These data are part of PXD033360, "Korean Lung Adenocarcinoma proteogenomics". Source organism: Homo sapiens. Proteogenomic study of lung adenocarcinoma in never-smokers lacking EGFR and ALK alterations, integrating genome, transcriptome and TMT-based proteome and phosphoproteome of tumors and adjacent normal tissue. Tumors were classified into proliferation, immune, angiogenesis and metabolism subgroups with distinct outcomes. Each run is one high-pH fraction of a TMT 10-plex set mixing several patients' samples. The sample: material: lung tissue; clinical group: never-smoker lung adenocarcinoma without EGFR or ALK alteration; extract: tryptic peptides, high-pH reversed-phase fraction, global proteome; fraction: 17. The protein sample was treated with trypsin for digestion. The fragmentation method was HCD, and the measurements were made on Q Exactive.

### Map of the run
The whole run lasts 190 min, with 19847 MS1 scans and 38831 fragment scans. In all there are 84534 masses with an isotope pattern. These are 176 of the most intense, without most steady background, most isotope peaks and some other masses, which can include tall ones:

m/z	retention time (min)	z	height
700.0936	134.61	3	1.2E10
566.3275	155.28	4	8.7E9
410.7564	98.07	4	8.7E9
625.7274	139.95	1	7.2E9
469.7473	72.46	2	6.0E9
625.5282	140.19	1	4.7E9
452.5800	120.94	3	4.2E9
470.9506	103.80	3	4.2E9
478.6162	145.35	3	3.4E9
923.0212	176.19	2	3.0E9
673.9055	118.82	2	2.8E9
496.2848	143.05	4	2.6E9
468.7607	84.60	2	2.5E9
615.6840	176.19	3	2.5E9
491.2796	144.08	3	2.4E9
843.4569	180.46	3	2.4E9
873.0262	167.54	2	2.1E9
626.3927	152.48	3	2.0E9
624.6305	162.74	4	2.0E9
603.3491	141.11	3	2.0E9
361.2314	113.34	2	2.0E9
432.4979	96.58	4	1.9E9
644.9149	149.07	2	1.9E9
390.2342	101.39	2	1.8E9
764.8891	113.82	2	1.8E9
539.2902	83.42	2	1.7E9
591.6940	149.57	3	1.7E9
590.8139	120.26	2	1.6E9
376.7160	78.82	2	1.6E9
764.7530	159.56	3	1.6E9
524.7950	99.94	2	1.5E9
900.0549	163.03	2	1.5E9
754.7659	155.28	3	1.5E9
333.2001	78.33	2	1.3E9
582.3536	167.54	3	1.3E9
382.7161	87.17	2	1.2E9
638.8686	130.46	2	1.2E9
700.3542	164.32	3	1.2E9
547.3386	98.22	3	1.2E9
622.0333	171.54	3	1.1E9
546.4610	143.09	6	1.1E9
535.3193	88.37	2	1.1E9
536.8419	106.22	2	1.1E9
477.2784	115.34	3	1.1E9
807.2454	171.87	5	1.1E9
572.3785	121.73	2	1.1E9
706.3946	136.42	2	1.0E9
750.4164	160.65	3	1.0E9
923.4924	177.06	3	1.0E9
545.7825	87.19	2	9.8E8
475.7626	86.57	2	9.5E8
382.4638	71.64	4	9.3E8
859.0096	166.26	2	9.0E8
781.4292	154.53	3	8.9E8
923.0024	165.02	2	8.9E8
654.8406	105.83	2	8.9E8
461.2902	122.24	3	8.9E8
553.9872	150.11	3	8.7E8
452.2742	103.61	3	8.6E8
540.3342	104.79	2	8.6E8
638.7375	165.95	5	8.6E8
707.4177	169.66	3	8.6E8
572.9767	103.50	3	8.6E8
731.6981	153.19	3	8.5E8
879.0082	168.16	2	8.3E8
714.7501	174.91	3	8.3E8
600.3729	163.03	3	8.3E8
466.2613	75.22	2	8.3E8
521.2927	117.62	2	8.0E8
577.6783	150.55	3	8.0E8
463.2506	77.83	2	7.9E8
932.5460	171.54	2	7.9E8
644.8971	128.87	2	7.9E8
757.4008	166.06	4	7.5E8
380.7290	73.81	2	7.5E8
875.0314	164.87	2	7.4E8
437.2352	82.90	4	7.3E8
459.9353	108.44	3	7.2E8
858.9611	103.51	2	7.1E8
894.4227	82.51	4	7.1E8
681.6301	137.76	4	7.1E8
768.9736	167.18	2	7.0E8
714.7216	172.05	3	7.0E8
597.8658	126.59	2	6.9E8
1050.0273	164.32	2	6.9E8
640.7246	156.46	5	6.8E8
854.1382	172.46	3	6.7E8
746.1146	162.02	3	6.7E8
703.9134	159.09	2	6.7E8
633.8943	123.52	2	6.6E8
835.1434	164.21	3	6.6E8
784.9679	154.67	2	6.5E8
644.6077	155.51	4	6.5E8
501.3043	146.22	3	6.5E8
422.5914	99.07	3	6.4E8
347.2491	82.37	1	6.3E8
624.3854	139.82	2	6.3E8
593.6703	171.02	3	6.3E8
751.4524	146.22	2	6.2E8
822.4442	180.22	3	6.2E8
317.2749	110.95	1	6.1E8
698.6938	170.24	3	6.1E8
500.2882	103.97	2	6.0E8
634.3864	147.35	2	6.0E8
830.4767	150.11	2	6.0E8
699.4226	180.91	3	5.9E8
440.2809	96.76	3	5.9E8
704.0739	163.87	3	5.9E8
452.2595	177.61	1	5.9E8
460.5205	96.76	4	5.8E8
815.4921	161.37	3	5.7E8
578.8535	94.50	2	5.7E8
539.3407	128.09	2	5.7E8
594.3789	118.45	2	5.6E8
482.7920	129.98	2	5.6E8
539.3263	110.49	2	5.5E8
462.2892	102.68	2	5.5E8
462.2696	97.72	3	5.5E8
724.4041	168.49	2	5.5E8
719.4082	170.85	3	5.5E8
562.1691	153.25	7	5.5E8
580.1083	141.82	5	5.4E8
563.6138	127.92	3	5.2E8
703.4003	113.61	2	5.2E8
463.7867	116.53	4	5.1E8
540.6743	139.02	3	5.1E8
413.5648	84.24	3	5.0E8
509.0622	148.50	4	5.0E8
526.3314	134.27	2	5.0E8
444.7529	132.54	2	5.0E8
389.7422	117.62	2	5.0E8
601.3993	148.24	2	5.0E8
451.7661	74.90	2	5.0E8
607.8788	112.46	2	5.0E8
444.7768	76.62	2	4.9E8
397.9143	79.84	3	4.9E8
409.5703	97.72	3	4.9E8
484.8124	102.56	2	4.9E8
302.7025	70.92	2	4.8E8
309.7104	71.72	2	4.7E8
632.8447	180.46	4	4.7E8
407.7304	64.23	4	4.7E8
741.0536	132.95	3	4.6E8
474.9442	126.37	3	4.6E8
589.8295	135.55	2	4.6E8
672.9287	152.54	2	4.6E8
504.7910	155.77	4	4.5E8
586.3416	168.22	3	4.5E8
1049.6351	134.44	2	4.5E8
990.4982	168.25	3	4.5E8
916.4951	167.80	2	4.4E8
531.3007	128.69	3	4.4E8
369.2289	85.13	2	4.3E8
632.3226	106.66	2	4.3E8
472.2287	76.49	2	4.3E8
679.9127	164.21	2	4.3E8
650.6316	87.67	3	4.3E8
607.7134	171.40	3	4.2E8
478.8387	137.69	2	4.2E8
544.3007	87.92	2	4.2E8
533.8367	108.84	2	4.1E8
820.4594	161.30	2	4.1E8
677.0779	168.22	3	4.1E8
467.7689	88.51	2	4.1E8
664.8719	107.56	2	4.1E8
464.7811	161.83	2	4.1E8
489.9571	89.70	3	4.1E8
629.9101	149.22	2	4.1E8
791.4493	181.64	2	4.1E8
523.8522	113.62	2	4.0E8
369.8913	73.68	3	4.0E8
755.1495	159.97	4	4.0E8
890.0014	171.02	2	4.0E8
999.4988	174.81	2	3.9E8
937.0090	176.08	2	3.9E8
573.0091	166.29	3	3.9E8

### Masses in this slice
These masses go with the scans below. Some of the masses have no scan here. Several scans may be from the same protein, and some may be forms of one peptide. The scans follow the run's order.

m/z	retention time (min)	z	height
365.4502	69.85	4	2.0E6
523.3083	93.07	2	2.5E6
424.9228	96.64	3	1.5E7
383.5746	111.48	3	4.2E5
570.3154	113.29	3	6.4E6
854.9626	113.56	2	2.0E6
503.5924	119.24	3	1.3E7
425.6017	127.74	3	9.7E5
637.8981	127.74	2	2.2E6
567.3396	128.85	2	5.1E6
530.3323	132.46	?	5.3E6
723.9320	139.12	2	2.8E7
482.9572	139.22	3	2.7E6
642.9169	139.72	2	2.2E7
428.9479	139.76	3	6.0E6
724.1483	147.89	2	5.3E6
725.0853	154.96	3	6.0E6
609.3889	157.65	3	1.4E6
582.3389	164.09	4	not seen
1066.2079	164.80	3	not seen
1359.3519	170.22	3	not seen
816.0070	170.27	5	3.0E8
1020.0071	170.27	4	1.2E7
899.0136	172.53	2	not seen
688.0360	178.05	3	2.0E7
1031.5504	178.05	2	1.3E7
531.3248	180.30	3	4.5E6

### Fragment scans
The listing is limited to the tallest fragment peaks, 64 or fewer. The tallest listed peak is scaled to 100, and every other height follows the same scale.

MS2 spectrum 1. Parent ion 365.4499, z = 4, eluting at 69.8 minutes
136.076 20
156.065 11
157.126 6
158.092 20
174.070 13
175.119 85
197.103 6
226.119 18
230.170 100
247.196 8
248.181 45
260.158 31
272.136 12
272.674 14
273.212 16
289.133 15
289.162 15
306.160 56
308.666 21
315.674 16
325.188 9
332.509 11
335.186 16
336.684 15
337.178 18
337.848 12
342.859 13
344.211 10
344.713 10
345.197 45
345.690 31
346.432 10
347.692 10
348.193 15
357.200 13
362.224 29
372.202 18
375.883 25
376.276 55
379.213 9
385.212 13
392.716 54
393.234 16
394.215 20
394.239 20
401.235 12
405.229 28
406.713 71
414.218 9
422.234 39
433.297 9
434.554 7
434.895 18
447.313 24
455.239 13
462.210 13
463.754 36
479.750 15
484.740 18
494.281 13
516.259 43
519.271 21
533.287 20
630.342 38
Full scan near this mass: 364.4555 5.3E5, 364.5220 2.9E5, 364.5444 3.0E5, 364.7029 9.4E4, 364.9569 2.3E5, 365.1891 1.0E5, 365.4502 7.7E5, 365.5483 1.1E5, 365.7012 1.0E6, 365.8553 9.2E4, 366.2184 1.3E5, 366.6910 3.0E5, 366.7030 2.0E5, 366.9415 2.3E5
Interpreted peaks: 175.119 = y1+ +R; 306.160 = y2+ +M; 405.229 = y3+ +V; 533.287 = y4+ +Q; 630.342 = y5+ +P; 315.674 = y5++; 422.234 = y7++ +GR; 479.750 = y8++ +D; 372.202 = y9+++ +R; 345.197 = b1+ +(+229.16)-D; 308.666 = b3++ +RD; 337.178 = b4++ +G; 463.754 = b6++ +RP; 385.212 = b8+++ +QV; 158.092 = y1-NH3+; 289.133 = y2-NH3+; 516.259 = y4-NH3+; 406.713 = b5-NH3++; 455.239 = b6-NH3++; 519.271 = b7-NH3++; 226.119 = int. PQ; 272.136 = int. RD; 325.188 = int. PQV; 230.170 = cleaved tag
Leading candidate: (+229.16)-DRDGRPQVMR - near certain, 99%

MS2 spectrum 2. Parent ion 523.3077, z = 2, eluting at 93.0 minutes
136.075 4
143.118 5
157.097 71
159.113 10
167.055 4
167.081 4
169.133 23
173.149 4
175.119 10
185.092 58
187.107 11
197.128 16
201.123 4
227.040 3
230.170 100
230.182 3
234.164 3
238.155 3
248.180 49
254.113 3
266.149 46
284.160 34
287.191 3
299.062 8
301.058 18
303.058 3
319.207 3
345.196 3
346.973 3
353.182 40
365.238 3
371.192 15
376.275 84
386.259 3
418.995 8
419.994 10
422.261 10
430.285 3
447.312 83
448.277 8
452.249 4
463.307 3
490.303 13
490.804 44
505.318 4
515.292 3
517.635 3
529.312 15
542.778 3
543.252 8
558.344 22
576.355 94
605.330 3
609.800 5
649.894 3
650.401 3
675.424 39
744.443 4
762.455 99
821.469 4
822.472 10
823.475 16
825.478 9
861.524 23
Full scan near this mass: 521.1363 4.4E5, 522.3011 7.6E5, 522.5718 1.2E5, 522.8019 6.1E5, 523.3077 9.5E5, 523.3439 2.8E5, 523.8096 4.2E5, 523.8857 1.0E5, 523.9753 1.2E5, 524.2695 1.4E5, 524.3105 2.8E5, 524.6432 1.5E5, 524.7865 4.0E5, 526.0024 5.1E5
Interpreted peaks: 376.275 = y1+ +K(+229.16); 447.312 = y2+ +A; 576.355 = y3+ +E; 675.424 = y4+ +V; 762.455 = y5+ +S; 861.524 = y6+ +V; 185.092 = b2+ +SP; 284.160 = b3+ +V; 371.192 = b4+ +S; 430.285 = y2-NH3+; 558.344 = y3-H2O+; 744.443 = y5-H2O+; 422.261 = y6-H2O++; 167.081 = b2-H2O+; 266.149 = b3-H2O+; 353.182 = b4-H2O+; 452.249 = b5-H2O+; 157.097 = a2+; 159.113 = int. VS-CO; 169.133 = int. PV-CO; 187.107 = int. VS; 197.128 = int. PV; 230.170 = cleaved tag
Leading candidate: SPVSVEAK(+229.16) - near certain, 99%

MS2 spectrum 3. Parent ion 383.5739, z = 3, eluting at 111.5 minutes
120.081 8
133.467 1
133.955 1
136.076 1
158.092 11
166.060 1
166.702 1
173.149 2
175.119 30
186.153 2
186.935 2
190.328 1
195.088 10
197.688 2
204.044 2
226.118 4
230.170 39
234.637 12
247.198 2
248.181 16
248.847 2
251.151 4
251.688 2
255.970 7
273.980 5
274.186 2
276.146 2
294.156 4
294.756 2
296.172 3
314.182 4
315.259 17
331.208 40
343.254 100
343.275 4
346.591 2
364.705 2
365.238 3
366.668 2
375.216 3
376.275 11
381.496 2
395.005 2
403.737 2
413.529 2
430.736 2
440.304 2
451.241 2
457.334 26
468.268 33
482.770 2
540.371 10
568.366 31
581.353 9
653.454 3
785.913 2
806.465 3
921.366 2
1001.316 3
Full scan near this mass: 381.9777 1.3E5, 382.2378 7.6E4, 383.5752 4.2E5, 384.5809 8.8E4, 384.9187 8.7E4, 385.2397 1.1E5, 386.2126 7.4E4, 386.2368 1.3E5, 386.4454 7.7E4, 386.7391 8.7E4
Interpreted peaks: 175.119 = y1+ +R; 274.186 = y2+ +V; 331.208 = y3+ +G; 468.268 = y4+ +H; 234.637 = y4++; 581.353 = y5+ +L; 806.465 = y7+ +PQ; 403.737 = y7++; 343.254 = b1+ +(+229.16)-L; 440.304 = b2+ +P; 568.366 = b3+ +Q; 158.092 = y1-NH3+; 314.182 = y3-NH3+; 451.241 = y4-NH3+; 315.259 = a1+; 540.371 = a3+; 195.088 = int. HG; 226.118 = int. PQ; 251.151 = int. LH; 294.156 = int. HGV; 230.170 = cleaved tag
Leading candidate: (+229.16)-LPQLHGVR - near certain, 99%

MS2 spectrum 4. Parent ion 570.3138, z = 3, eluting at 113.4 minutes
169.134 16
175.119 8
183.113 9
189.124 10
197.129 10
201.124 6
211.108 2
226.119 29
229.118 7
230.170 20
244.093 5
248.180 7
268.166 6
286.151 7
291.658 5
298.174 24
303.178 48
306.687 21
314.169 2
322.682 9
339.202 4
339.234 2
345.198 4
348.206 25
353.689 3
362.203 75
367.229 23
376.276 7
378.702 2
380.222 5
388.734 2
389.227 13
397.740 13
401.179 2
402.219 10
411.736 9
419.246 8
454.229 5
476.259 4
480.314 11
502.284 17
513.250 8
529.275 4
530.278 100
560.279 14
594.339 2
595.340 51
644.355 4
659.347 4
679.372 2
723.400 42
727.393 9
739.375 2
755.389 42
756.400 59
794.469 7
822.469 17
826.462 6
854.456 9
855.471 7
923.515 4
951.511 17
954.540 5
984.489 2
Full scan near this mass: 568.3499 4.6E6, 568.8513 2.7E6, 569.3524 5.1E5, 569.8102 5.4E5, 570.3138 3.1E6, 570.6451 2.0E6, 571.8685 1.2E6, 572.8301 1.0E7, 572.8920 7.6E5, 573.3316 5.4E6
Interpreted peaks: 175.119 = y1+ +R; 303.178 = y2+ +Q; 560.279 = y5+ +AAD; 659.347 = y6+ +V; 756.400 = y7+ +P; 378.702 = y7++; 855.471 = y8+ +V; 954.540 = y9+ +V; 345.198 = b1+ +(+229.16)-D; 402.219 = b2+ +G; 530.278 = b3+ +Q; 755.389 = b5+ +PQ; 854.456 = b6+ +V; 286.151 = y2-NH3+; 401.179 = y3-NH3+; 739.375 = y7-NH3+; 513.250 = b3-NH3+; 502.284 = a3+; 727.393 = a5+; 826.462 = a6+; 268.166 = int. PVA; 339.202 = int. PVAA; 454.229 = int. PVAAD; 230.170 = cleaved tag
Leading candidate: (+229.16)-DGQPQVVPVAADQR - very likely, 90%

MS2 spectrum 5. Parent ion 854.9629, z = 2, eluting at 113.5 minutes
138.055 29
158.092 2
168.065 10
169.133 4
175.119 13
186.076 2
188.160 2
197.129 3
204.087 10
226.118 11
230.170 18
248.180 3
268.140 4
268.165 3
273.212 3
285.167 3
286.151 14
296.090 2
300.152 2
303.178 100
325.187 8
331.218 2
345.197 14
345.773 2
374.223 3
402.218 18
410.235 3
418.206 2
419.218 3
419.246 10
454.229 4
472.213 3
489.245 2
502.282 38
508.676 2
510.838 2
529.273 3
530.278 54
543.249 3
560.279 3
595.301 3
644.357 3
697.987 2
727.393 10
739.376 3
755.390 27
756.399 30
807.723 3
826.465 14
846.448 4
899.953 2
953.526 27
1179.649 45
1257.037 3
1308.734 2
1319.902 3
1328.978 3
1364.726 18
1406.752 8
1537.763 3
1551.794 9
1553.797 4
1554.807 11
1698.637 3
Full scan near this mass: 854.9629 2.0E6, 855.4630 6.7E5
The same neutral mass as scan 4, at another charge and at about the same time. Shared peaks include that scan's b1+, b2+, b3+, b5+, y1+, y2+, y5+ and y7+.
Interpreted peaks: 175.119 = y1+ +R; 303.178 = y2+ +Q; 418.206 = y3+ +D; 489.245 = y4+ +A; 560.279 = y5+ +A; 756.399 = y7+ +PV; 1179.649 = y11+; 1364.726 = y13+ +GQ; 345.197 = b1+ +(+229.16)-D; 402.218 = b2+ +G; 530.278 = b3+ +Q; 755.390 = b5+ +PQ; 953.526 = b7+ +VV; 1406.752 = b12+; 158.092 = y1-NH3+; 285.167 = y2-H2O+; 286.151 = y2-NH3+; 472.213 = y4-NH3+; 543.249 = y5-NH3+; 739.376 = y7-NH3+; 374.223 = a2+; 502.282 = a3+; 727.393 = a5+; 846.448 = parent-NH3++; 169.133 = int. VP-CO; 197.129 = int. VP; 226.118 = int. QP; 268.165 = int. PVA; 325.187 = int. PQV; 454.229 = int. PVAAD; 230.170 = cleaved tag
Leading candidate: (+229.16)-DGQPQVVPVAADQR - near certain, 99%

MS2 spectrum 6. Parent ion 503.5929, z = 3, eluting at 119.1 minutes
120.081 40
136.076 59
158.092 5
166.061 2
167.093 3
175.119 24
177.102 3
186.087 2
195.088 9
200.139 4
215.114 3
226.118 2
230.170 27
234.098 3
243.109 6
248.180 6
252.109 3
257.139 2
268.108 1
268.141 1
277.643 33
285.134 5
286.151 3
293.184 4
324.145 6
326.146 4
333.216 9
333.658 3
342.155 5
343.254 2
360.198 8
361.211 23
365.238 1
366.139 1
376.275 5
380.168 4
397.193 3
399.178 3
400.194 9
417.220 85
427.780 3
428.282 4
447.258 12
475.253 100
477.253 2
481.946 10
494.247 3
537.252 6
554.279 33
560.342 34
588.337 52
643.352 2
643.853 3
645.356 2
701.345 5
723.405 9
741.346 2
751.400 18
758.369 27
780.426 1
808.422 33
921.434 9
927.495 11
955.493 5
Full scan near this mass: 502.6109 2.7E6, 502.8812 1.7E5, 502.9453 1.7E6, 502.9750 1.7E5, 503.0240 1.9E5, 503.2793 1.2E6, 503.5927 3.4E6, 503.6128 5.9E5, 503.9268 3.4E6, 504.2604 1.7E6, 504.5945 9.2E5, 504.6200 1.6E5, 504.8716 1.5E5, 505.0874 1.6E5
Interpreted peaks: 175.119 = y1+ +R; 360.198 = y3+ +GQ; 417.220 = y4+ +G; 554.279 = y5+ +H; 277.643 = y5++; 701.345 = y6+ +F; 758.369 = y7+ +G; 921.434 = y8+ +Y; 361.211 = b1+ +(+229.16)-M; 475.253 = b2+ +N; 588.337 = b3+ +L; 751.400 = b4+ +Y; 808.422 = b5+ +G; 955.493 = b6+ +F; 158.092 = y1-NH3+; 286.151 = y2-NH3+; 400.194 = y4-NH3+; 537.252 = y5-NH3+; 741.346 = y7-NH3+; 333.216 = a1+; 447.258 = a2+; 560.342 = a3+; 723.405 = a4+; 780.426 = a5+; 927.495 = a6+; 167.093 = int. HG-CO; 186.087 = int. GQ; 195.088 = int. HG; 243.109 = int. GGQ; 252.109 = int. HGG; 257.139 = int. FH-CO; 285.134 = int. FH; 342.155 = int. GFH; 380.168 = int. HGGQ; 399.178 = int. GFHG; 120.081 = Imm-F; 136.076 = Imm-Y; 230.170 = cleaved tag
Leading candidate: (+229.16)-MNLYGFHGGQR - near certain, 99%

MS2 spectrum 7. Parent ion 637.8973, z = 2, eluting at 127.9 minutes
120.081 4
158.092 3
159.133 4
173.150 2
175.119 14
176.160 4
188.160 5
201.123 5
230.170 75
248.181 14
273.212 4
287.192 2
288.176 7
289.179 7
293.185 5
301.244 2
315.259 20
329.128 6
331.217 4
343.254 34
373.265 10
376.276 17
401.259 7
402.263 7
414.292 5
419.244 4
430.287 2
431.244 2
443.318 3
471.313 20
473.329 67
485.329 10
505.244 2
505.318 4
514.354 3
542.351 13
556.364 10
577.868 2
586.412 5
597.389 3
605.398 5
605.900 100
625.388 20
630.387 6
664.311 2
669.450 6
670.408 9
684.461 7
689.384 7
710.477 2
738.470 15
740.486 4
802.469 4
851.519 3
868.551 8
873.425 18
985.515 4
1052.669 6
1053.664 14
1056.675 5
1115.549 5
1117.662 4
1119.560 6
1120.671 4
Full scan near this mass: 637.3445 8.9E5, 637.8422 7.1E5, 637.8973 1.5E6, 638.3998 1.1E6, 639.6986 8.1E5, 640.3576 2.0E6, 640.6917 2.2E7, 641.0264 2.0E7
Interpreted peaks: 376.276 = y1+ +K(+229.16); 473.329 = y2+ +P; 586.412 = y3+ +I; 343.254 = b1+ +(+229.16)-I; 471.313 = b2+ +Q; 542.351 = b3+ +A; 689.384 = b4+ +M(+15.99); 802.469 = b5+ +I; 669.450 = y4-CH4SO+; 740.486 = y5-CH4SO+; 868.551 = y6-CH4SO+; 625.388 = b4-CH4SO+; 738.470 = b5-CH4SO+; 315.259 = a1+; 443.318 = a2+; 514.354 = a3+; 605.900 = parent-CH4SO++; 230.170 = cleaved tag
Leading candidate: (+229.16)-IQAM(+15.99)IPK(+229.16) - near certain, 99%

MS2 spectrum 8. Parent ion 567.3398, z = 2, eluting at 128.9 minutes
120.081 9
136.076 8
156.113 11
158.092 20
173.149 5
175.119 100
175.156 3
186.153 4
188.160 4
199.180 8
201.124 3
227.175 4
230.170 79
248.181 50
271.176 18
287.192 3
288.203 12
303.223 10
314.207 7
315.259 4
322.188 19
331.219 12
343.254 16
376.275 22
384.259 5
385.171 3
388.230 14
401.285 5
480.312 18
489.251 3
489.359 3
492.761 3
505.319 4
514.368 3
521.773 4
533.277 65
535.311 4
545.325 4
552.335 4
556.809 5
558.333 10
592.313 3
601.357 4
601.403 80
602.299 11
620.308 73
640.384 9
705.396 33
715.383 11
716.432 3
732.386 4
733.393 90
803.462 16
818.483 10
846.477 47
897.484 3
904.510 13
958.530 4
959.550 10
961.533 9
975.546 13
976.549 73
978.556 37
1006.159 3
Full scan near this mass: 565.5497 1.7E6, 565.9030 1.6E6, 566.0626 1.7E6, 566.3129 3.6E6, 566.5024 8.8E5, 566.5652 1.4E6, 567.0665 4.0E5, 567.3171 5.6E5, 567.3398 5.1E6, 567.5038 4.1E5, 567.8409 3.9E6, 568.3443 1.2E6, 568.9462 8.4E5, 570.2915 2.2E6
Interpreted peaks: 175.119 = y1+ +R; 288.203 = y2+ +L; 401.285 = y3+ +L; 514.368 = y4+ +L; 601.403 = y5+ +S; 716.432 = y6+ +D; 803.462 = y7+ +S; 331.219 = b1+ +(+229.16)-T; 533.277 = b3+ +SD; 620.308 = b4+ +S; 733.393 = b5+ +L; 846.477 = b6+ +L; 158.092 = y1-NH3+; 271.176 = y2-NH3+; 384.259 = y3-NH3+; 602.299 = b4-H2O+; 715.383 = b5-H2O+; 303.223 = a1+; 592.313 = a4+; 705.396 = a5+; 818.483 = a6+; 558.333 = parent-H2O++; 199.180 = int. LL-CO; 201.124 = int. SL; 227.175 = int. LL; 314.207 = int. SLL; 230.170 = cleaved tag
Leading candidate: (+229.16)-TSDSLLLR - near certain, 99%

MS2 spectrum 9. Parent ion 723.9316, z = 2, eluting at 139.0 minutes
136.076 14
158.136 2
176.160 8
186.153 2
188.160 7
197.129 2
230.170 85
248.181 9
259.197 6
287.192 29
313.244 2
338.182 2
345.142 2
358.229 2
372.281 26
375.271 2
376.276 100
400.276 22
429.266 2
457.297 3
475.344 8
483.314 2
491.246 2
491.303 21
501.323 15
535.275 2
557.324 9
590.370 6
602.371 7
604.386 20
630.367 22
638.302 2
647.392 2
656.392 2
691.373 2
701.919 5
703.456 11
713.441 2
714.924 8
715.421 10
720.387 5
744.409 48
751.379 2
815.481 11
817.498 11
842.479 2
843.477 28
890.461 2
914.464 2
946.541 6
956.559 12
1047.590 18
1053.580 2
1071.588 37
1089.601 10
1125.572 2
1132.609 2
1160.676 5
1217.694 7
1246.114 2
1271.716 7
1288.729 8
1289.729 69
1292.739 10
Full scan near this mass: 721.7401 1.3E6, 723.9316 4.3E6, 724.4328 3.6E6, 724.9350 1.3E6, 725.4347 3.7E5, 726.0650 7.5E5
Interpreted peaks: 376.276 = y1+ +K(+229.16); 491.303 = y2+ +D; 604.386 = y3+ +L; 703.456 = y4+ +V; 817.498 = y5+ +N; 946.541 = y6+ +E; 1047.590 = y7+ +T; 1160.676 = y8+ +I; 287.192 = b1+ +(+229.16)-G; 400.276 = b2+ +I; 501.323 = b3+ +T; 630.367 = b4+ +E; 744.409 = b5+ +N; 843.477 = b6+ +V; 956.559 = b7+ +L; 1071.588 = b8+ +D; 483.314 = b3-H2O+; 1053.580 = b8-H2O+; 259.197 = a1+; 372.281 = a2+; 602.371 = a4+; 815.481 = a6+; 714.924 = parent-H2O++; 715.421 = parent-NH3++; 345.142 = int. TEN; 230.170 = cleaved tag
Leading candidate: (+229.16)-GITENVLDK(+229.16) - near certain, 99%

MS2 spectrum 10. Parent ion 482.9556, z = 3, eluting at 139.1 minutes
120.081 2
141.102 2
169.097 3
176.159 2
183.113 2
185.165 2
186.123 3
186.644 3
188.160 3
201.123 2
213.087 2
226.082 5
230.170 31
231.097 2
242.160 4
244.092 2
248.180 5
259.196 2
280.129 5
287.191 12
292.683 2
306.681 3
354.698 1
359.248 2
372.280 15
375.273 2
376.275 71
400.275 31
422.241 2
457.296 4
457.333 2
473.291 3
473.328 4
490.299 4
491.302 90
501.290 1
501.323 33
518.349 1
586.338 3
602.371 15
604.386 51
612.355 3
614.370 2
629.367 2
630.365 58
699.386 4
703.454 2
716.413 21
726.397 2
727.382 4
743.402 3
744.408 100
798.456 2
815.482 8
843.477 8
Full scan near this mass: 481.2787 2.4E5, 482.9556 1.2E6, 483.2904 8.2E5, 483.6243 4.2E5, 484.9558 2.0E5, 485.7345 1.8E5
The same neutral mass as scan 9, in a different charge state and at about the same time. The peaks in common include scan 9's b3+, b4+, b5+, b6+, y1+, y2+, y3+ and y4+.
Interpreted peaks: 376.275 = y1+ +K(+229.16); 491.302 = y2+ +D; 604.386 = y3+ +L; 703.454 = y4+ +V; 287.191 = b1+ +(+229.16)-G; 400.275 = b2+ +I; 501.323 = b3+ +T; 630.365 = b4+ +E; 744.408 = b5+ +N; 843.477 = b6+ +V; 359.248 = y1-NH3+; 473.291 = y2-H2O+; 612.355 = b4-H2O+; 726.397 = b5-H2O+; 727.382 = b5-NH3+; 259.196 = a1+; 372.280 = a2+; 473.328 = a3+; 602.371 = a4+; 716.413 = a5+; 815.482 = a6+; 213.087 = int. TE-H2O; 226.082 = int. EN-H2O; 231.097 = int. TE; 244.092 = int. EN; 230.170 = cleaved tag
Leading candidate: (+229.16)-GITENVLDK(+229.16) - near certain, 99%

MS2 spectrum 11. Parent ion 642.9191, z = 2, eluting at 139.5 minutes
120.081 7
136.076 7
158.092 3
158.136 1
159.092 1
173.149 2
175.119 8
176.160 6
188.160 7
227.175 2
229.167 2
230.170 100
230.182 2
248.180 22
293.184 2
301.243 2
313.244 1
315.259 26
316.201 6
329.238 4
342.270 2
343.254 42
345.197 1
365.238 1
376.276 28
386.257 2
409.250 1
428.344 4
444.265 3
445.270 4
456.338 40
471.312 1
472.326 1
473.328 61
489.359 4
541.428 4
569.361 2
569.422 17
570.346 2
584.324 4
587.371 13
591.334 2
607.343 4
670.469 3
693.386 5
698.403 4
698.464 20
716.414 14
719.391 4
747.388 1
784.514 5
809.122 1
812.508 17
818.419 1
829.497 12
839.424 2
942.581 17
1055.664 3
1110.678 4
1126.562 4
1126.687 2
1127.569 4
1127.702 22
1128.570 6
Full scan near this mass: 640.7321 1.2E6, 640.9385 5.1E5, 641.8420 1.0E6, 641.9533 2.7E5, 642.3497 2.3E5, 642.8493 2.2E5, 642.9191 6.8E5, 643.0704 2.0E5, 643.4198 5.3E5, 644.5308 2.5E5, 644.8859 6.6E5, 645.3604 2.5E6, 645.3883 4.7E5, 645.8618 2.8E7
Interpreted peaks: 376.276 = y1+ +K(+229.16); 473.328 = y2+ +P; 587.371 = y3+ +N; 716.414 = y4+ +E; 829.497 = y5+ +L; 942.581 = y6+ +L; 343.254 = b1+ +(+229.16)-L; 456.338 = b2+ +L; 569.422 = b3+ +L; 698.464 = b4+ +E; 812.508 = b5+ +N; 569.361 = y3-H2O+; 570.346 = y3-NH3+; 698.403 = y4-H2O+; 315.259 = a1+; 428.344 = a2+; 541.428 = a3+; 670.469 = a4+; 784.514 = a5+; 227.175 = int. LL; 230.170 = cleaved tag
Leading candidate: (+229.16)-LLLENPK(+229.16) - toss-up, 60%; or (+229.16)-ILIENPK(+229.16) - long shot, 35%
The sequence fits with Ile and with Leu.

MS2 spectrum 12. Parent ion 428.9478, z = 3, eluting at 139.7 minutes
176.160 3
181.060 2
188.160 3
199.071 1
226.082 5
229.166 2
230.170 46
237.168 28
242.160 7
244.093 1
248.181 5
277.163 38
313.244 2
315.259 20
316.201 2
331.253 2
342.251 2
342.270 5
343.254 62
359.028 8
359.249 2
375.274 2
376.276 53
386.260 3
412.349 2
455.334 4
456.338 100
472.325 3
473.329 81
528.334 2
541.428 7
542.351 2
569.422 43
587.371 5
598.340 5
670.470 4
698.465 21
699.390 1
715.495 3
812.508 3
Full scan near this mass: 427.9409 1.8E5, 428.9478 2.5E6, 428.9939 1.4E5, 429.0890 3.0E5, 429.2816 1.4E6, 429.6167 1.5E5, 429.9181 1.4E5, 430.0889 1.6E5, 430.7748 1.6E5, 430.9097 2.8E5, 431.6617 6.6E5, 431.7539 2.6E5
Interpreted peaks: 376.276 = y1+ +K(+229.16); 473.329 = y2+ +P; 237.168 = y2++; 587.371 = y3+ +N; 343.254 = b1+ +(+229.16)-L; 456.338 = b2+ +L; 569.422 = b3+ +L; 698.465 = b4+ +E; 812.508 = b5+ +N; 359.249 = y1-NH3+; 699.390 = y4-NH3+; 315.259 = a1+; 541.428 = a3+; 670.470 = a4+; 226.082 = int. EN-H2O; 244.093 = int. EN; 230.170 = cleaved tag
Leading candidate: (+229.16)-LLLENPK(+229.16) - toss-up, 60%; or (+229.16)-ILIENPK(+229.16) - long shot, 35%
The sequence fits with Ile and with Leu.

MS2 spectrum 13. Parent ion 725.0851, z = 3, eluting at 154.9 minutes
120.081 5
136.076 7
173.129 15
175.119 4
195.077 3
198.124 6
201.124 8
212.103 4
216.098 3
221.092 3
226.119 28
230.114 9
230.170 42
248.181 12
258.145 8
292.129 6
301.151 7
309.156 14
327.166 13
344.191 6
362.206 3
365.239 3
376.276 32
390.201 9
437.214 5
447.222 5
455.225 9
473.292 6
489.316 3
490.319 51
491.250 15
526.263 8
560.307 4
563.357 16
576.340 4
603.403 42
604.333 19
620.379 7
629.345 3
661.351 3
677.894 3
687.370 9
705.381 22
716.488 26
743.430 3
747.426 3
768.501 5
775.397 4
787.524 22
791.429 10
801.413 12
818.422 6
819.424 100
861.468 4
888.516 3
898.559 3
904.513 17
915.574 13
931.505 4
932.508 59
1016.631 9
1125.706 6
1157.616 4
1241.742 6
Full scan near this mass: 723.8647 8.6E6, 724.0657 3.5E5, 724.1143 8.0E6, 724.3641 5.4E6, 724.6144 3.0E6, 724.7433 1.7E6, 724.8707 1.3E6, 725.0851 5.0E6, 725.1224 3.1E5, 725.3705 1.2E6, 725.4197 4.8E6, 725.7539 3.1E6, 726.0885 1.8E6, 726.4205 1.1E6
Interpreted peaks: 376.276 = y1+ +K(+229.16); 490.319 = y2+ +N; 603.403 = y3+ +L; 716.488 = y4+ +L; 787.524 = y5+ +A; 1016.631 = y7+ +TQ; 1241.742 = y9+ +PQ; 390.201 = b1+ +(+229.16)-C(+57.02); 491.250 = b2+ +T; 604.333 = b3+ +L; 705.381 = b4+ +T; 819.424 = b5+ +N; 932.508 = b6+ +I; 1157.616 = b8+ +PQ; 473.292 = y2-NH3+; 898.559 = y6-NH3+; 687.370 = b4-H2O+; 801.413 = b5-H2O+; 362.206 = a1+; 576.340 = a3+; 791.429 = a5+; 904.513 = a6+; 198.124 = int. PQ-CO; 212.103 = int. QT-H2O; 216.098 = int. TN; 226.119 = int. PQ; 230.114 = int. QT; 301.151 = int. TQA; 309.156 = int. PQT-H2O; 327.166 = int. PQT; 455.225 = int. PQTQ; 526.263 = int. PQTQA; 230.170 = cleaved tag
Leading candidate: (+229.16)-C(+57.02)TLTNIPQTQALLNK(+229.16) - near certain, 99%

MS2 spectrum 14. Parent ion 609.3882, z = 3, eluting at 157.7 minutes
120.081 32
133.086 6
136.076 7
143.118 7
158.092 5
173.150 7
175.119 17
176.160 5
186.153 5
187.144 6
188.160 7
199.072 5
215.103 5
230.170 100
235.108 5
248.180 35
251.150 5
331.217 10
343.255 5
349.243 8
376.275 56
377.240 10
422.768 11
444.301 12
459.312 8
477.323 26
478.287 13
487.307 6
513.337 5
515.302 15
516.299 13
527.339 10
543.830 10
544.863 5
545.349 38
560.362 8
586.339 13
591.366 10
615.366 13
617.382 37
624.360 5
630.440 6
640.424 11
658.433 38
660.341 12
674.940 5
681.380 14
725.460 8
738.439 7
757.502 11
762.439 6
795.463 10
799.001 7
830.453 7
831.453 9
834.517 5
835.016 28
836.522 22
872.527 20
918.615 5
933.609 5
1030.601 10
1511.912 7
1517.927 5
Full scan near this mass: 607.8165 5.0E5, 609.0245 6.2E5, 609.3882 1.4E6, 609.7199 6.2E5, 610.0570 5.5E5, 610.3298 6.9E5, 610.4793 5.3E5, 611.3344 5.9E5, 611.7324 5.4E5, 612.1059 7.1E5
Interpreted peaks: 376.275 = y1+ +K(+229.16); 918.615 = y4+ +ANK(+229.16); 544.863 = y6++ +GI; 674.940 = y8++ +LF; 725.460 = y9++ +T; 377.240 = b1+ +(+229.16)-F; 478.287 = b2+ +T; 591.366 = b3+ +L; 738.439 = b4+ +F; 795.463 = b5+ +G; 349.243 = a1+; 120.081 = Imm-F; 230.170 = cleaved tag
Leading candidate: (+229.16)-FTLFGIANK(+229.16)K(+229.16) - near certain, 99%
Probable co-eluting peptide: (+229.16)-QASVFSFGLGAQAASR (3+, m/z 609.33): 175.119 = y1+; 516.299 = b3+; 615.366 = b4+; 660.341 = y7+; 762.439 = b5+; 830.453 = y9+

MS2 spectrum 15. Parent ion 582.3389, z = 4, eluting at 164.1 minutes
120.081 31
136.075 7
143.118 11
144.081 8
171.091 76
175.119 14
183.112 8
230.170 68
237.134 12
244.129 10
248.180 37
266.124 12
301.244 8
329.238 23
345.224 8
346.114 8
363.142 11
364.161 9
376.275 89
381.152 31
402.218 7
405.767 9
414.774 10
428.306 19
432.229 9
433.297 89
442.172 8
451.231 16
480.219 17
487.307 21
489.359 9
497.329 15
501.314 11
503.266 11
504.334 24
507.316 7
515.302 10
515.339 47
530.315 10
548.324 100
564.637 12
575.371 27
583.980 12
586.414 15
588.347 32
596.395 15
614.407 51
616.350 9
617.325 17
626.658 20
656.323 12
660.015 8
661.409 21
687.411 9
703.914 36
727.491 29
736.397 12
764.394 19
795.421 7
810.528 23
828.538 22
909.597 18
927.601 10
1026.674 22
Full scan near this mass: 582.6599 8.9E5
Interpreted peaks: no ion series assigned
Leading candidate: unidentified

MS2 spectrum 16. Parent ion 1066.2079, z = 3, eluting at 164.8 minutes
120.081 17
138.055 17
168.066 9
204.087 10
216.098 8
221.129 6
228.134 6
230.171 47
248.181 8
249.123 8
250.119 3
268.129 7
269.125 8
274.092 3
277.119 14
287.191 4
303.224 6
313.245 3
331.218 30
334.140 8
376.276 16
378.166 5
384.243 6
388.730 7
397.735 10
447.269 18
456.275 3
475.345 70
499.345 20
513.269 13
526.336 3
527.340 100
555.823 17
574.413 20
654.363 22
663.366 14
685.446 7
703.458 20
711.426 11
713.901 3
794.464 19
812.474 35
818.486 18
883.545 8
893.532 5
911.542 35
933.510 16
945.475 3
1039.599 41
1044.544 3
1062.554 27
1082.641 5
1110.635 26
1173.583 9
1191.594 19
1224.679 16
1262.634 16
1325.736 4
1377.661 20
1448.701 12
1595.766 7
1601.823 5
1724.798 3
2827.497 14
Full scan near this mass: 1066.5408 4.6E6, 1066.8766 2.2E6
Interpreted peaks: 475.345 = y2+ +K(+229.16)V; 574.413 = y3+ +V; 703.458 = y4+ +E; 818.486 = y5+ +D; 933.510 = y6+ +D; 1062.554 = y7+ +E; 1191.594 = y8+ +E; 1262.634 = y9+ +A; 1377.661 = y10+ +D; 1448.701 = y11+ +A; 1595.766 = y12+ +F; 1724.798 = y13+ +E; 331.218 = b1+ +(+229.16)-T; 527.340 = b3+ +PV; 711.426 = b5+ +PS; 812.474 = b6+ +T; 911.542 = b7+ +V; 1039.599 = b8+ +Q; 1110.635 = b9+ +A; 1224.679 = b10+ +N; 1325.736 = b11+ +T; 685.446 = y4-H2O+; 1044.544 = y7-H2O+; 1173.583 = y8-H2O+; 794.464 = b6-H2O+; 893.532 = b7-H2O+; 303.224 = a1+; 499.345 = a3+; 883.545 = a7+; 1082.641 = a9+; 216.098 = int. NT; 221.129 = int. TF-CO; 228.134 = int. VQ; 249.123 = int. TF; 277.119 = int. FE; 334.140 = int. FAD; 378.166 = int. TFE; 513.269 = int. PSTVQ; 120.081 = Imm-F; 230.171 = cleaved tag
Leading candidate: (+229.16)-TPVPSTVQANTFEFADAEEDDEVK(+229.16)V - near certain, 99%

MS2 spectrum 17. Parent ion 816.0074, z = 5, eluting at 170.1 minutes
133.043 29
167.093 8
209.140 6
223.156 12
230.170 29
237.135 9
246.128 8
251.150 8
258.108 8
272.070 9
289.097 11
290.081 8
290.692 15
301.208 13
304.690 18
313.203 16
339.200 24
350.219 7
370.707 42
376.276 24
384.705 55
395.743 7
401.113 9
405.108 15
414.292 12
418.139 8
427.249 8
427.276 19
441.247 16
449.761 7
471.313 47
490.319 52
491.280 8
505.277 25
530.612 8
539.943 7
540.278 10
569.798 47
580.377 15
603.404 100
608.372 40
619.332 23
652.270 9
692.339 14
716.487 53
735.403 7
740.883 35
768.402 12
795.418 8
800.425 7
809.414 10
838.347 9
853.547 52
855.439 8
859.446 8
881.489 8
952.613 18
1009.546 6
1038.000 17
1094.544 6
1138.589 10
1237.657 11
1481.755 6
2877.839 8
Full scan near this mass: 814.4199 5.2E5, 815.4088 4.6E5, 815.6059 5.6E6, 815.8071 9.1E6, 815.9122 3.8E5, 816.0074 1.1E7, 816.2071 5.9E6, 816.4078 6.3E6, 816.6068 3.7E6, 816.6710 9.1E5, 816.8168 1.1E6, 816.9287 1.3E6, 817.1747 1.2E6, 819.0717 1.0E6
Interpreted peaks: 376.276 = y1+ +K(+229.16); 490.319 = y2+ +N; 603.404 = y3+ +L; 716.487 = y4+ +I; 853.547 = y5+ +H; 427.276 = y5++; 952.613 = y6+ +V; 735.403 = y10++; 301.208 = b1+ +(+229.16)-A; 414.292 = b2+ +L; 471.313 = b3+ +G; 608.372 = b4+ +H; 304.690 = b4++; 768.402 = b5+ +C(+57.02); 384.705 = b5++; 881.489 = b6+ +L; 441.247 = b6++; 1009.546 = b7+ +Q; 505.277 = b7++; 1138.589 = b8+ +E; 569.798 = b8++; 1237.657 = b9+ +V; 619.332 = b9++; 740.883 = b11++ +WG; 809.414 = b12++ +H; 539.943 = b12+++; 1038.000 = b17++; 692.339 = b17+++; 1094.544 = b18++ +L; 855.439 = y12-NH3++; 580.377 = a4+; 209.140 = int. HV-CO; 223.156 = int. HI-CO; 237.135 = int. HV; 251.150 = int. HI; 258.108 = int. QE; 272.070 = int. EC(+57.02)-H2O; 289.097 = int. C(+57.02)Q; 290.081 = int. EC(+57.02); 350.219 = int. IVH; 405.108 = int. C(+57.02)ED; 418.139 = int. C(+57.02)QE; 133.043 = Imm-C(cam); 230.170 = cleaved tag; 540.278 = b12+++ iso1
Leading candidate: (+229.16)-ALGHC(+57.02)LQEVWGHVGADDLC(+57.02)QEC(+57.02)EDIVHILNK(+229.16) selected as M+2 - near certain, 98%

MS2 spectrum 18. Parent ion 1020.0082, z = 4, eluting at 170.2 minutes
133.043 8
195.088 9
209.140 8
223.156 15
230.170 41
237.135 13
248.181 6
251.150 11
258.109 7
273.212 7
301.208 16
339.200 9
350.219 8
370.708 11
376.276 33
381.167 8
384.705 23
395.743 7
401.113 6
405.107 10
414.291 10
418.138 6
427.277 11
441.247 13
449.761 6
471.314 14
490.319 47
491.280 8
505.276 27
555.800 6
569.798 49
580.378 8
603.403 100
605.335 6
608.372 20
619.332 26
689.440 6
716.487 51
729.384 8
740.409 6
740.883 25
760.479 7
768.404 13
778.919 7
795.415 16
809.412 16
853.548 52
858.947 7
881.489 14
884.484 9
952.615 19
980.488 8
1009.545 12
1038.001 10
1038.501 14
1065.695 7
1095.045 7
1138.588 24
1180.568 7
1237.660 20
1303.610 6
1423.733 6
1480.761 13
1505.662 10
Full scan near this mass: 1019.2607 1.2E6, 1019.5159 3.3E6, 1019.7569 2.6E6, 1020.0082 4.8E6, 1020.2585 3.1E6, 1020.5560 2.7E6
Interpreted peaks: 376.276 = y1+ +K(+229.16); 490.319 = y2+ +N; 603.403 = y3+ +L; 716.487 = y4+ +I; 853.548 = y5+ +H; 427.277 = y5++; 952.615 = y6+ +V; 1065.695 = y7+ +I; 301.208 = b1+ +(+229.16)-A; 414.291 = b2+ +L; 471.314 = b3+ +G; 608.372 = b4+ +H; 768.404 = b5+ +C(+57.02); 384.705 = b5++; 881.489 = b6+ +L; 441.247 = b6++; 1009.545 = b7+ +Q; 505.276 = b7++; 1138.588 = b8+ +E; 569.798 = b8++; 1237.660 = b9+ +V; 619.332 = b9++; 1423.733 = b10+ +W; 1480.761 = b11+ +G; 740.883 = b11++; 809.412 = b12++ +H; 858.947 = b13++ +V; 980.488 = b16++ +GAD; 1038.001 = b17++ +D; 273.212 = a1+; 580.378 = a4+; 740.409 = a5+; 195.088 = int. GH; 209.140 = int. HV-CO; 223.156 = int. HI-CO; 237.135 = int. HV; 251.150 = int. HI; 258.109 = int. QE; 350.219 = int. IVH; 381.167 = int. WGH; 405.107 = int. C(+57.02)ED; 418.138 = int. C(+57.02)QE; 133.043 = Imm-C(cam); 230.170 = cleaved tag; 1038.501 = b17++ iso1
Leading candidate: (+229.16)-ALGHC(+57.02)LQEVWGHVGADDLC(+57.02)QEC(+57.02)EDIVHILNK(+229.16) selected as M+3 - very likely, 90%; or (+229.16)-ALGHC(+57.02)LQEVWGHVGADDLC(+57.02)Q(+0.98)EC(+57.02)EDIVHILNK(+229.16) selected as M+2 - long shot, 10%
A deamidated peptide is hard to tell from a heavier isotope of the unmodified one.

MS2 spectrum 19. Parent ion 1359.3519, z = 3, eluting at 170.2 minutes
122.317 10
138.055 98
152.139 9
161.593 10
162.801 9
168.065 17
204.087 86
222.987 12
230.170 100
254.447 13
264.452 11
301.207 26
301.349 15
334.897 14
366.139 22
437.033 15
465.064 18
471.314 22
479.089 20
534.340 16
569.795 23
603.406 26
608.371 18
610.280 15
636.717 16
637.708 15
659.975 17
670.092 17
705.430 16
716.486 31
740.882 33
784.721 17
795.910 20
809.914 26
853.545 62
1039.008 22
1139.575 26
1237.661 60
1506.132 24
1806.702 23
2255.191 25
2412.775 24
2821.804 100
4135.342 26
Interpreted peaks: 603.406 = y3+ +LNK(+229.16); 716.486 = y4+ +I; 853.545 = y5+ +H; 301.207 = b1+ +(+229.16)-A; 471.314 = b3+ +LG; 608.371 = b4+ +H; 569.795 = b8++; 1237.661 = b9+ +V; 740.882 = b11++ +WG; 230.170 = cleaved tag
Leading candidate: (+229.16)-ALGHC(+57.02)LQEVWGHVGADDLC(+57.02)QEC(+57.02)EDIVHILNK(+229.16) selected as M+2 - very likely, 85%

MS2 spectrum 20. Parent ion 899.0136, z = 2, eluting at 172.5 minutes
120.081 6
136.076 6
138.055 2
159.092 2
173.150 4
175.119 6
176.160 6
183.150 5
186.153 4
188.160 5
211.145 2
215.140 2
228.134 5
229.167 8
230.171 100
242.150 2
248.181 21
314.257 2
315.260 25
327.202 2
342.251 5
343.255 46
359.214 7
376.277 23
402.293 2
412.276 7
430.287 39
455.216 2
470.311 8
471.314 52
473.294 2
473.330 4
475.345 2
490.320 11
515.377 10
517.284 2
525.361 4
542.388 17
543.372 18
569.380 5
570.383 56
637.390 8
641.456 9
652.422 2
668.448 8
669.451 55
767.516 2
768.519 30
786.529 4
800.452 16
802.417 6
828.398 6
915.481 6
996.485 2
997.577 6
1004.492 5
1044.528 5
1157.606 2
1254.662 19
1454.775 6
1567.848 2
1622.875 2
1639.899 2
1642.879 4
Interpreted peaks: 376.277 = y1+ +K(+229.16); 490.320 = y2+ +N; 637.390 = y3+ +F; 800.452 = y4+ +Y; 915.481 = y5+ +D; 1044.528 = y6+ +E; 1157.606 = y7+ +I; 1254.662 = y8+ +P; 1454.775 = y10+ +SL; 343.255 = b1+ +(+229.16)-I; 430.287 = b2+ +S; 543.372 = b3+ +L; 997.577 = b7+; 473.294 = y2-NH3+; 412.276 = b2-H2O+; 525.361 = b3-H2O+; 315.260 = a1+; 402.293 = a2+; 515.377 = a3+; 455.216 = int. PIED; 120.081 = Imm-F; 136.076 = Imm-Y; 230.171 = cleaved tag
Leading candidate: (+229.16)-ISLPIEDYFNK(+229.16) - near certain, 99%

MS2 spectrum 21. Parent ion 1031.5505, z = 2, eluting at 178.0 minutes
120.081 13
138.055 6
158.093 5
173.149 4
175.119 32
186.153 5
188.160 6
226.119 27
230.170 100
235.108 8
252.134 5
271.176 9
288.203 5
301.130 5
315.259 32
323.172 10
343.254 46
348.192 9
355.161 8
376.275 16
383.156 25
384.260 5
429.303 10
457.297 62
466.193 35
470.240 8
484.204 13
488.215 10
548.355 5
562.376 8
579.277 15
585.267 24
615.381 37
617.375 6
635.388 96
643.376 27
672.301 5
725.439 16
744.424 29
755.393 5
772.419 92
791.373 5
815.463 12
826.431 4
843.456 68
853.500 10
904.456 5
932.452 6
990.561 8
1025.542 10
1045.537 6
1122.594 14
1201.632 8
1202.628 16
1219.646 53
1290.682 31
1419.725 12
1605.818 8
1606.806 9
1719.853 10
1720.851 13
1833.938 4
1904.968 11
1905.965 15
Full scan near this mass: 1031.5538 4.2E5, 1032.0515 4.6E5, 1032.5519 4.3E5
Interpreted peaks: 175.119 = y1+ +R; 288.203 = y2+ +L; 548.355 = y4+ +FL; 635.388 = y5+ +S; 1025.542 = y9+; 1122.594 = y10+ +P; 1219.646 = y11+ +P; 1290.682 = y12+ +A; 1419.725 = y13+ +E; 1605.818 = y14+ +W; 1719.853 = y15+ +N; 343.254 = b1+ +(+229.16)-L; 457.297 = b2+ +N; 643.376 = b3+ +W; 772.419 = b4+ +E; 843.456 = b5+ +A; 158.093 = y1-NH3+; 271.176 = y2-NH3+; 384.260 = y3-NH3+; 617.375 = y5-H2O+; 1201.632 = y11-H2O+; 1202.628 = y11-NH3+; 755.393 = b4-NH3+; 826.431 = b5-NH3+; 315.259 = a1+; 429.303 = a2+; 615.381 = a3+; 744.424 = a4+; 815.463 = a5+; 226.119 = int. PGA; 235.108 = int. SF; 252.134 = int. PPG; 301.130 = int. NW; 323.172 = int. APPG; 348.192 = int. SFL; 470.240 = int. PPGAF; 488.215 = int. PGAFD; 585.267 = int. PPGAFD; 120.081 = Imm-F; 230.170 = cleaved tag; 1720.851 = y15+ iso1
Leading candidate: (+229.16)-LNWEAPPGAFDSFLLR - near certain, 99%

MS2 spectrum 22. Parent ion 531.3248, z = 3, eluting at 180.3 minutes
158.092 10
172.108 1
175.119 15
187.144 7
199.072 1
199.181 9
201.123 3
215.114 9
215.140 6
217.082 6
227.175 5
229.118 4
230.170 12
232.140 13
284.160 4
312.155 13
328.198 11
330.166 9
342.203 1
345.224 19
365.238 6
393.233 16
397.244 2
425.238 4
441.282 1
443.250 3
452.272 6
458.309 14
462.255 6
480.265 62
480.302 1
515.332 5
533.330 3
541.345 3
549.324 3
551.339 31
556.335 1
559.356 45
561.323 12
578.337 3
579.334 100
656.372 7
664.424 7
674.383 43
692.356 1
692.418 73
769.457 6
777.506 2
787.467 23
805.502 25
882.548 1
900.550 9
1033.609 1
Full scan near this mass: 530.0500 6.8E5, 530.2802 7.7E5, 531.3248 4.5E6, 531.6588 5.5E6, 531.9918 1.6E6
Interpreted peaks: 175.119 = y1+ +R; 232.140 = y2+ +G; 345.224 = y3+ +L; 458.309 = y4+ +L; 559.356 = y5+ +T; 674.383 = y6+ +D; 787.467 = y7+ +L; 900.550 = y8+ +L; 393.233 = b1+ +(+229.16)-Y; 480.265 = b2+ +S; 579.334 = b3+ +V; 692.418 = b4+ +I; 805.502 = b5+ +L; 1033.609 = b7+ +LD; 158.092 = y1-NH3+; 215.114 = y2-NH3+; 328.198 = y3-NH3+; 441.282 = y4-NH3+; 541.345 = y5-H2O+; 656.372 = y6-H2O+; 769.457 = y7-H2O+; 882.548 = y8-H2O+; 462.255 = b2-H2O+; 561.323 = b3-H2O+; 365.238 = a1+; 452.272 = a2+; 551.339 = a3+; 664.424 = a4+; 777.506 = a5+; 187.144 = int. TL-CO; 199.072 = int. DT-H2O; 199.181 = int. IL-CO; 201.123 = int. LD-CO; 215.140 = int. TL; 217.082 = int. DT; 227.175 = int. IL; 229.118 = int. LD; 312.155 = int. LDT-H2O; 330.166 = int. LDT; 342.203 = int. LLD; 443.250 = int. LLDT; 230.170 = cleaved tag
Leading candidate: (+229.16)-YSVILLDTLLGR - near certain, 99%

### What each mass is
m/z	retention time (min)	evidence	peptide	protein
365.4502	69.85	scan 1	(+229.16)-DRDGRPQVMR	TNXB
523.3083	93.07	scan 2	SPVSVEAK(+229.16)	TNXB
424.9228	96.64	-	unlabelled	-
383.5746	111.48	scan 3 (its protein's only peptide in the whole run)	(+229.16)-LPQLHGVR	ORMDL3 (rests on one peptide)
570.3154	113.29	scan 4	(+229.16)-DGQPQVVPVAADQR	TNXB
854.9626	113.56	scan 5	(+229.16)-DGQPQVVPVAADQR	TNXB
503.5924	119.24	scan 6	(+229.16)-MNLYGFHGGQR	TNXB
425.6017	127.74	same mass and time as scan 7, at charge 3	(+229.16)-IQAM(+15.99)IPK(+229.16)	SFTPB
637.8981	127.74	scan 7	(+229.16)-IQAM(+15.99)IPK(+229.16)	SFTPB
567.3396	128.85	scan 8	(+229.16)-TSDSLLLR	TNXB
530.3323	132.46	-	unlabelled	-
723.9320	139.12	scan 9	(+229.16)-GITENVLDK(+229.16)	PTER
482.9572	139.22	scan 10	(+229.16)-GITENVLDK(+229.16)	PTER
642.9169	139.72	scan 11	(+229.16)-LLLENPK(+229.16) (I or L uncertain)	PTER (or a close relative)
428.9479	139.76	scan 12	(+229.16)-LLLENPK(+229.16) (I or L uncertain)	PTER (or a close relative)
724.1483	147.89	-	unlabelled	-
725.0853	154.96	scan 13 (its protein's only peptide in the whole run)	(+229.16)-C(+57.02)TLTNIPQTQALLNK(+229.16)	SEC24B (rests on one peptide)
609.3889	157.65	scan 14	(+229.16)-FTLFGIANK(+229.16)K(+229.16)	TNXB
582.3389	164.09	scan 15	unlabelled	-
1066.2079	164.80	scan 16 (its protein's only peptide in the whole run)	(+229.16)-TPVPSTVQANTFEFADAEEDDEVK(+229.16)V	CDC42EP1 (rests on one peptide)
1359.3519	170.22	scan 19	(+229.16)-ALGHC(+57.02)LQEVWGHVGADDLC(+57.02)QEC(+57.02)EDIVHILNK(+229.16) selected as M+2	SFTPB
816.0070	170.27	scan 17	(+229.16)-ALGHC(+57.02)LQEVWGHVGADDLC(+57.02)QEC(+57.02)EDIVHILNK(+229.16) selected as M+2	SFTPB
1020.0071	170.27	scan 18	(+229.16)-ALGHC(+57.02)LQEVWGHVGADDLC(+57.02)QEC(+57.02)EDIVHILNK(+229.16) selected as M+3	SFTPB
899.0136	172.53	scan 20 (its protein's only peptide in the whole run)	(+229.16)-ISLPIEDYFNK(+229.16)	ORC3 (rests on one peptide)
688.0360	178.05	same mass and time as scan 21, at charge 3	(+229.16)-LNWEAPPGAFDSFLLR	TNXB (or a close relative)
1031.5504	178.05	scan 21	(+229.16)-LNWEAPPGAFDSFLLR	TNXB (or a close relative)
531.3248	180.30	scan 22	(+229.16)-YSVILLDTLLGR	SFTPB

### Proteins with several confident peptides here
- Scans 1, 2, 4, 5, 6, 8, 14 and 21: 7 peptides of Tenascin-X (TNXB, P22105). These scans cover residues 1074-1081, 1225-1234, 1512-1525, 1655-1662, 2053-2063, 2772-2781 and 3673-3688 of its 4244 residues. 1 of the peptides could also come from a close relative.
- Scans 7, 17, 18, 19 and 22: 3 peptides of Pulmonary surfactant-associated protein B (SFTPB, P07988). These scans cover residues 51-81, 218-224 and 253-264 of its 381 residues.
- Scans 9, 10, 11 and 12: 2 peptides of N-acetyltaurine hydrolase (PTER, Q96BW5). These scans cover residues 328-343 of its 349 residues. 1 of the peptides could also come from a close relative.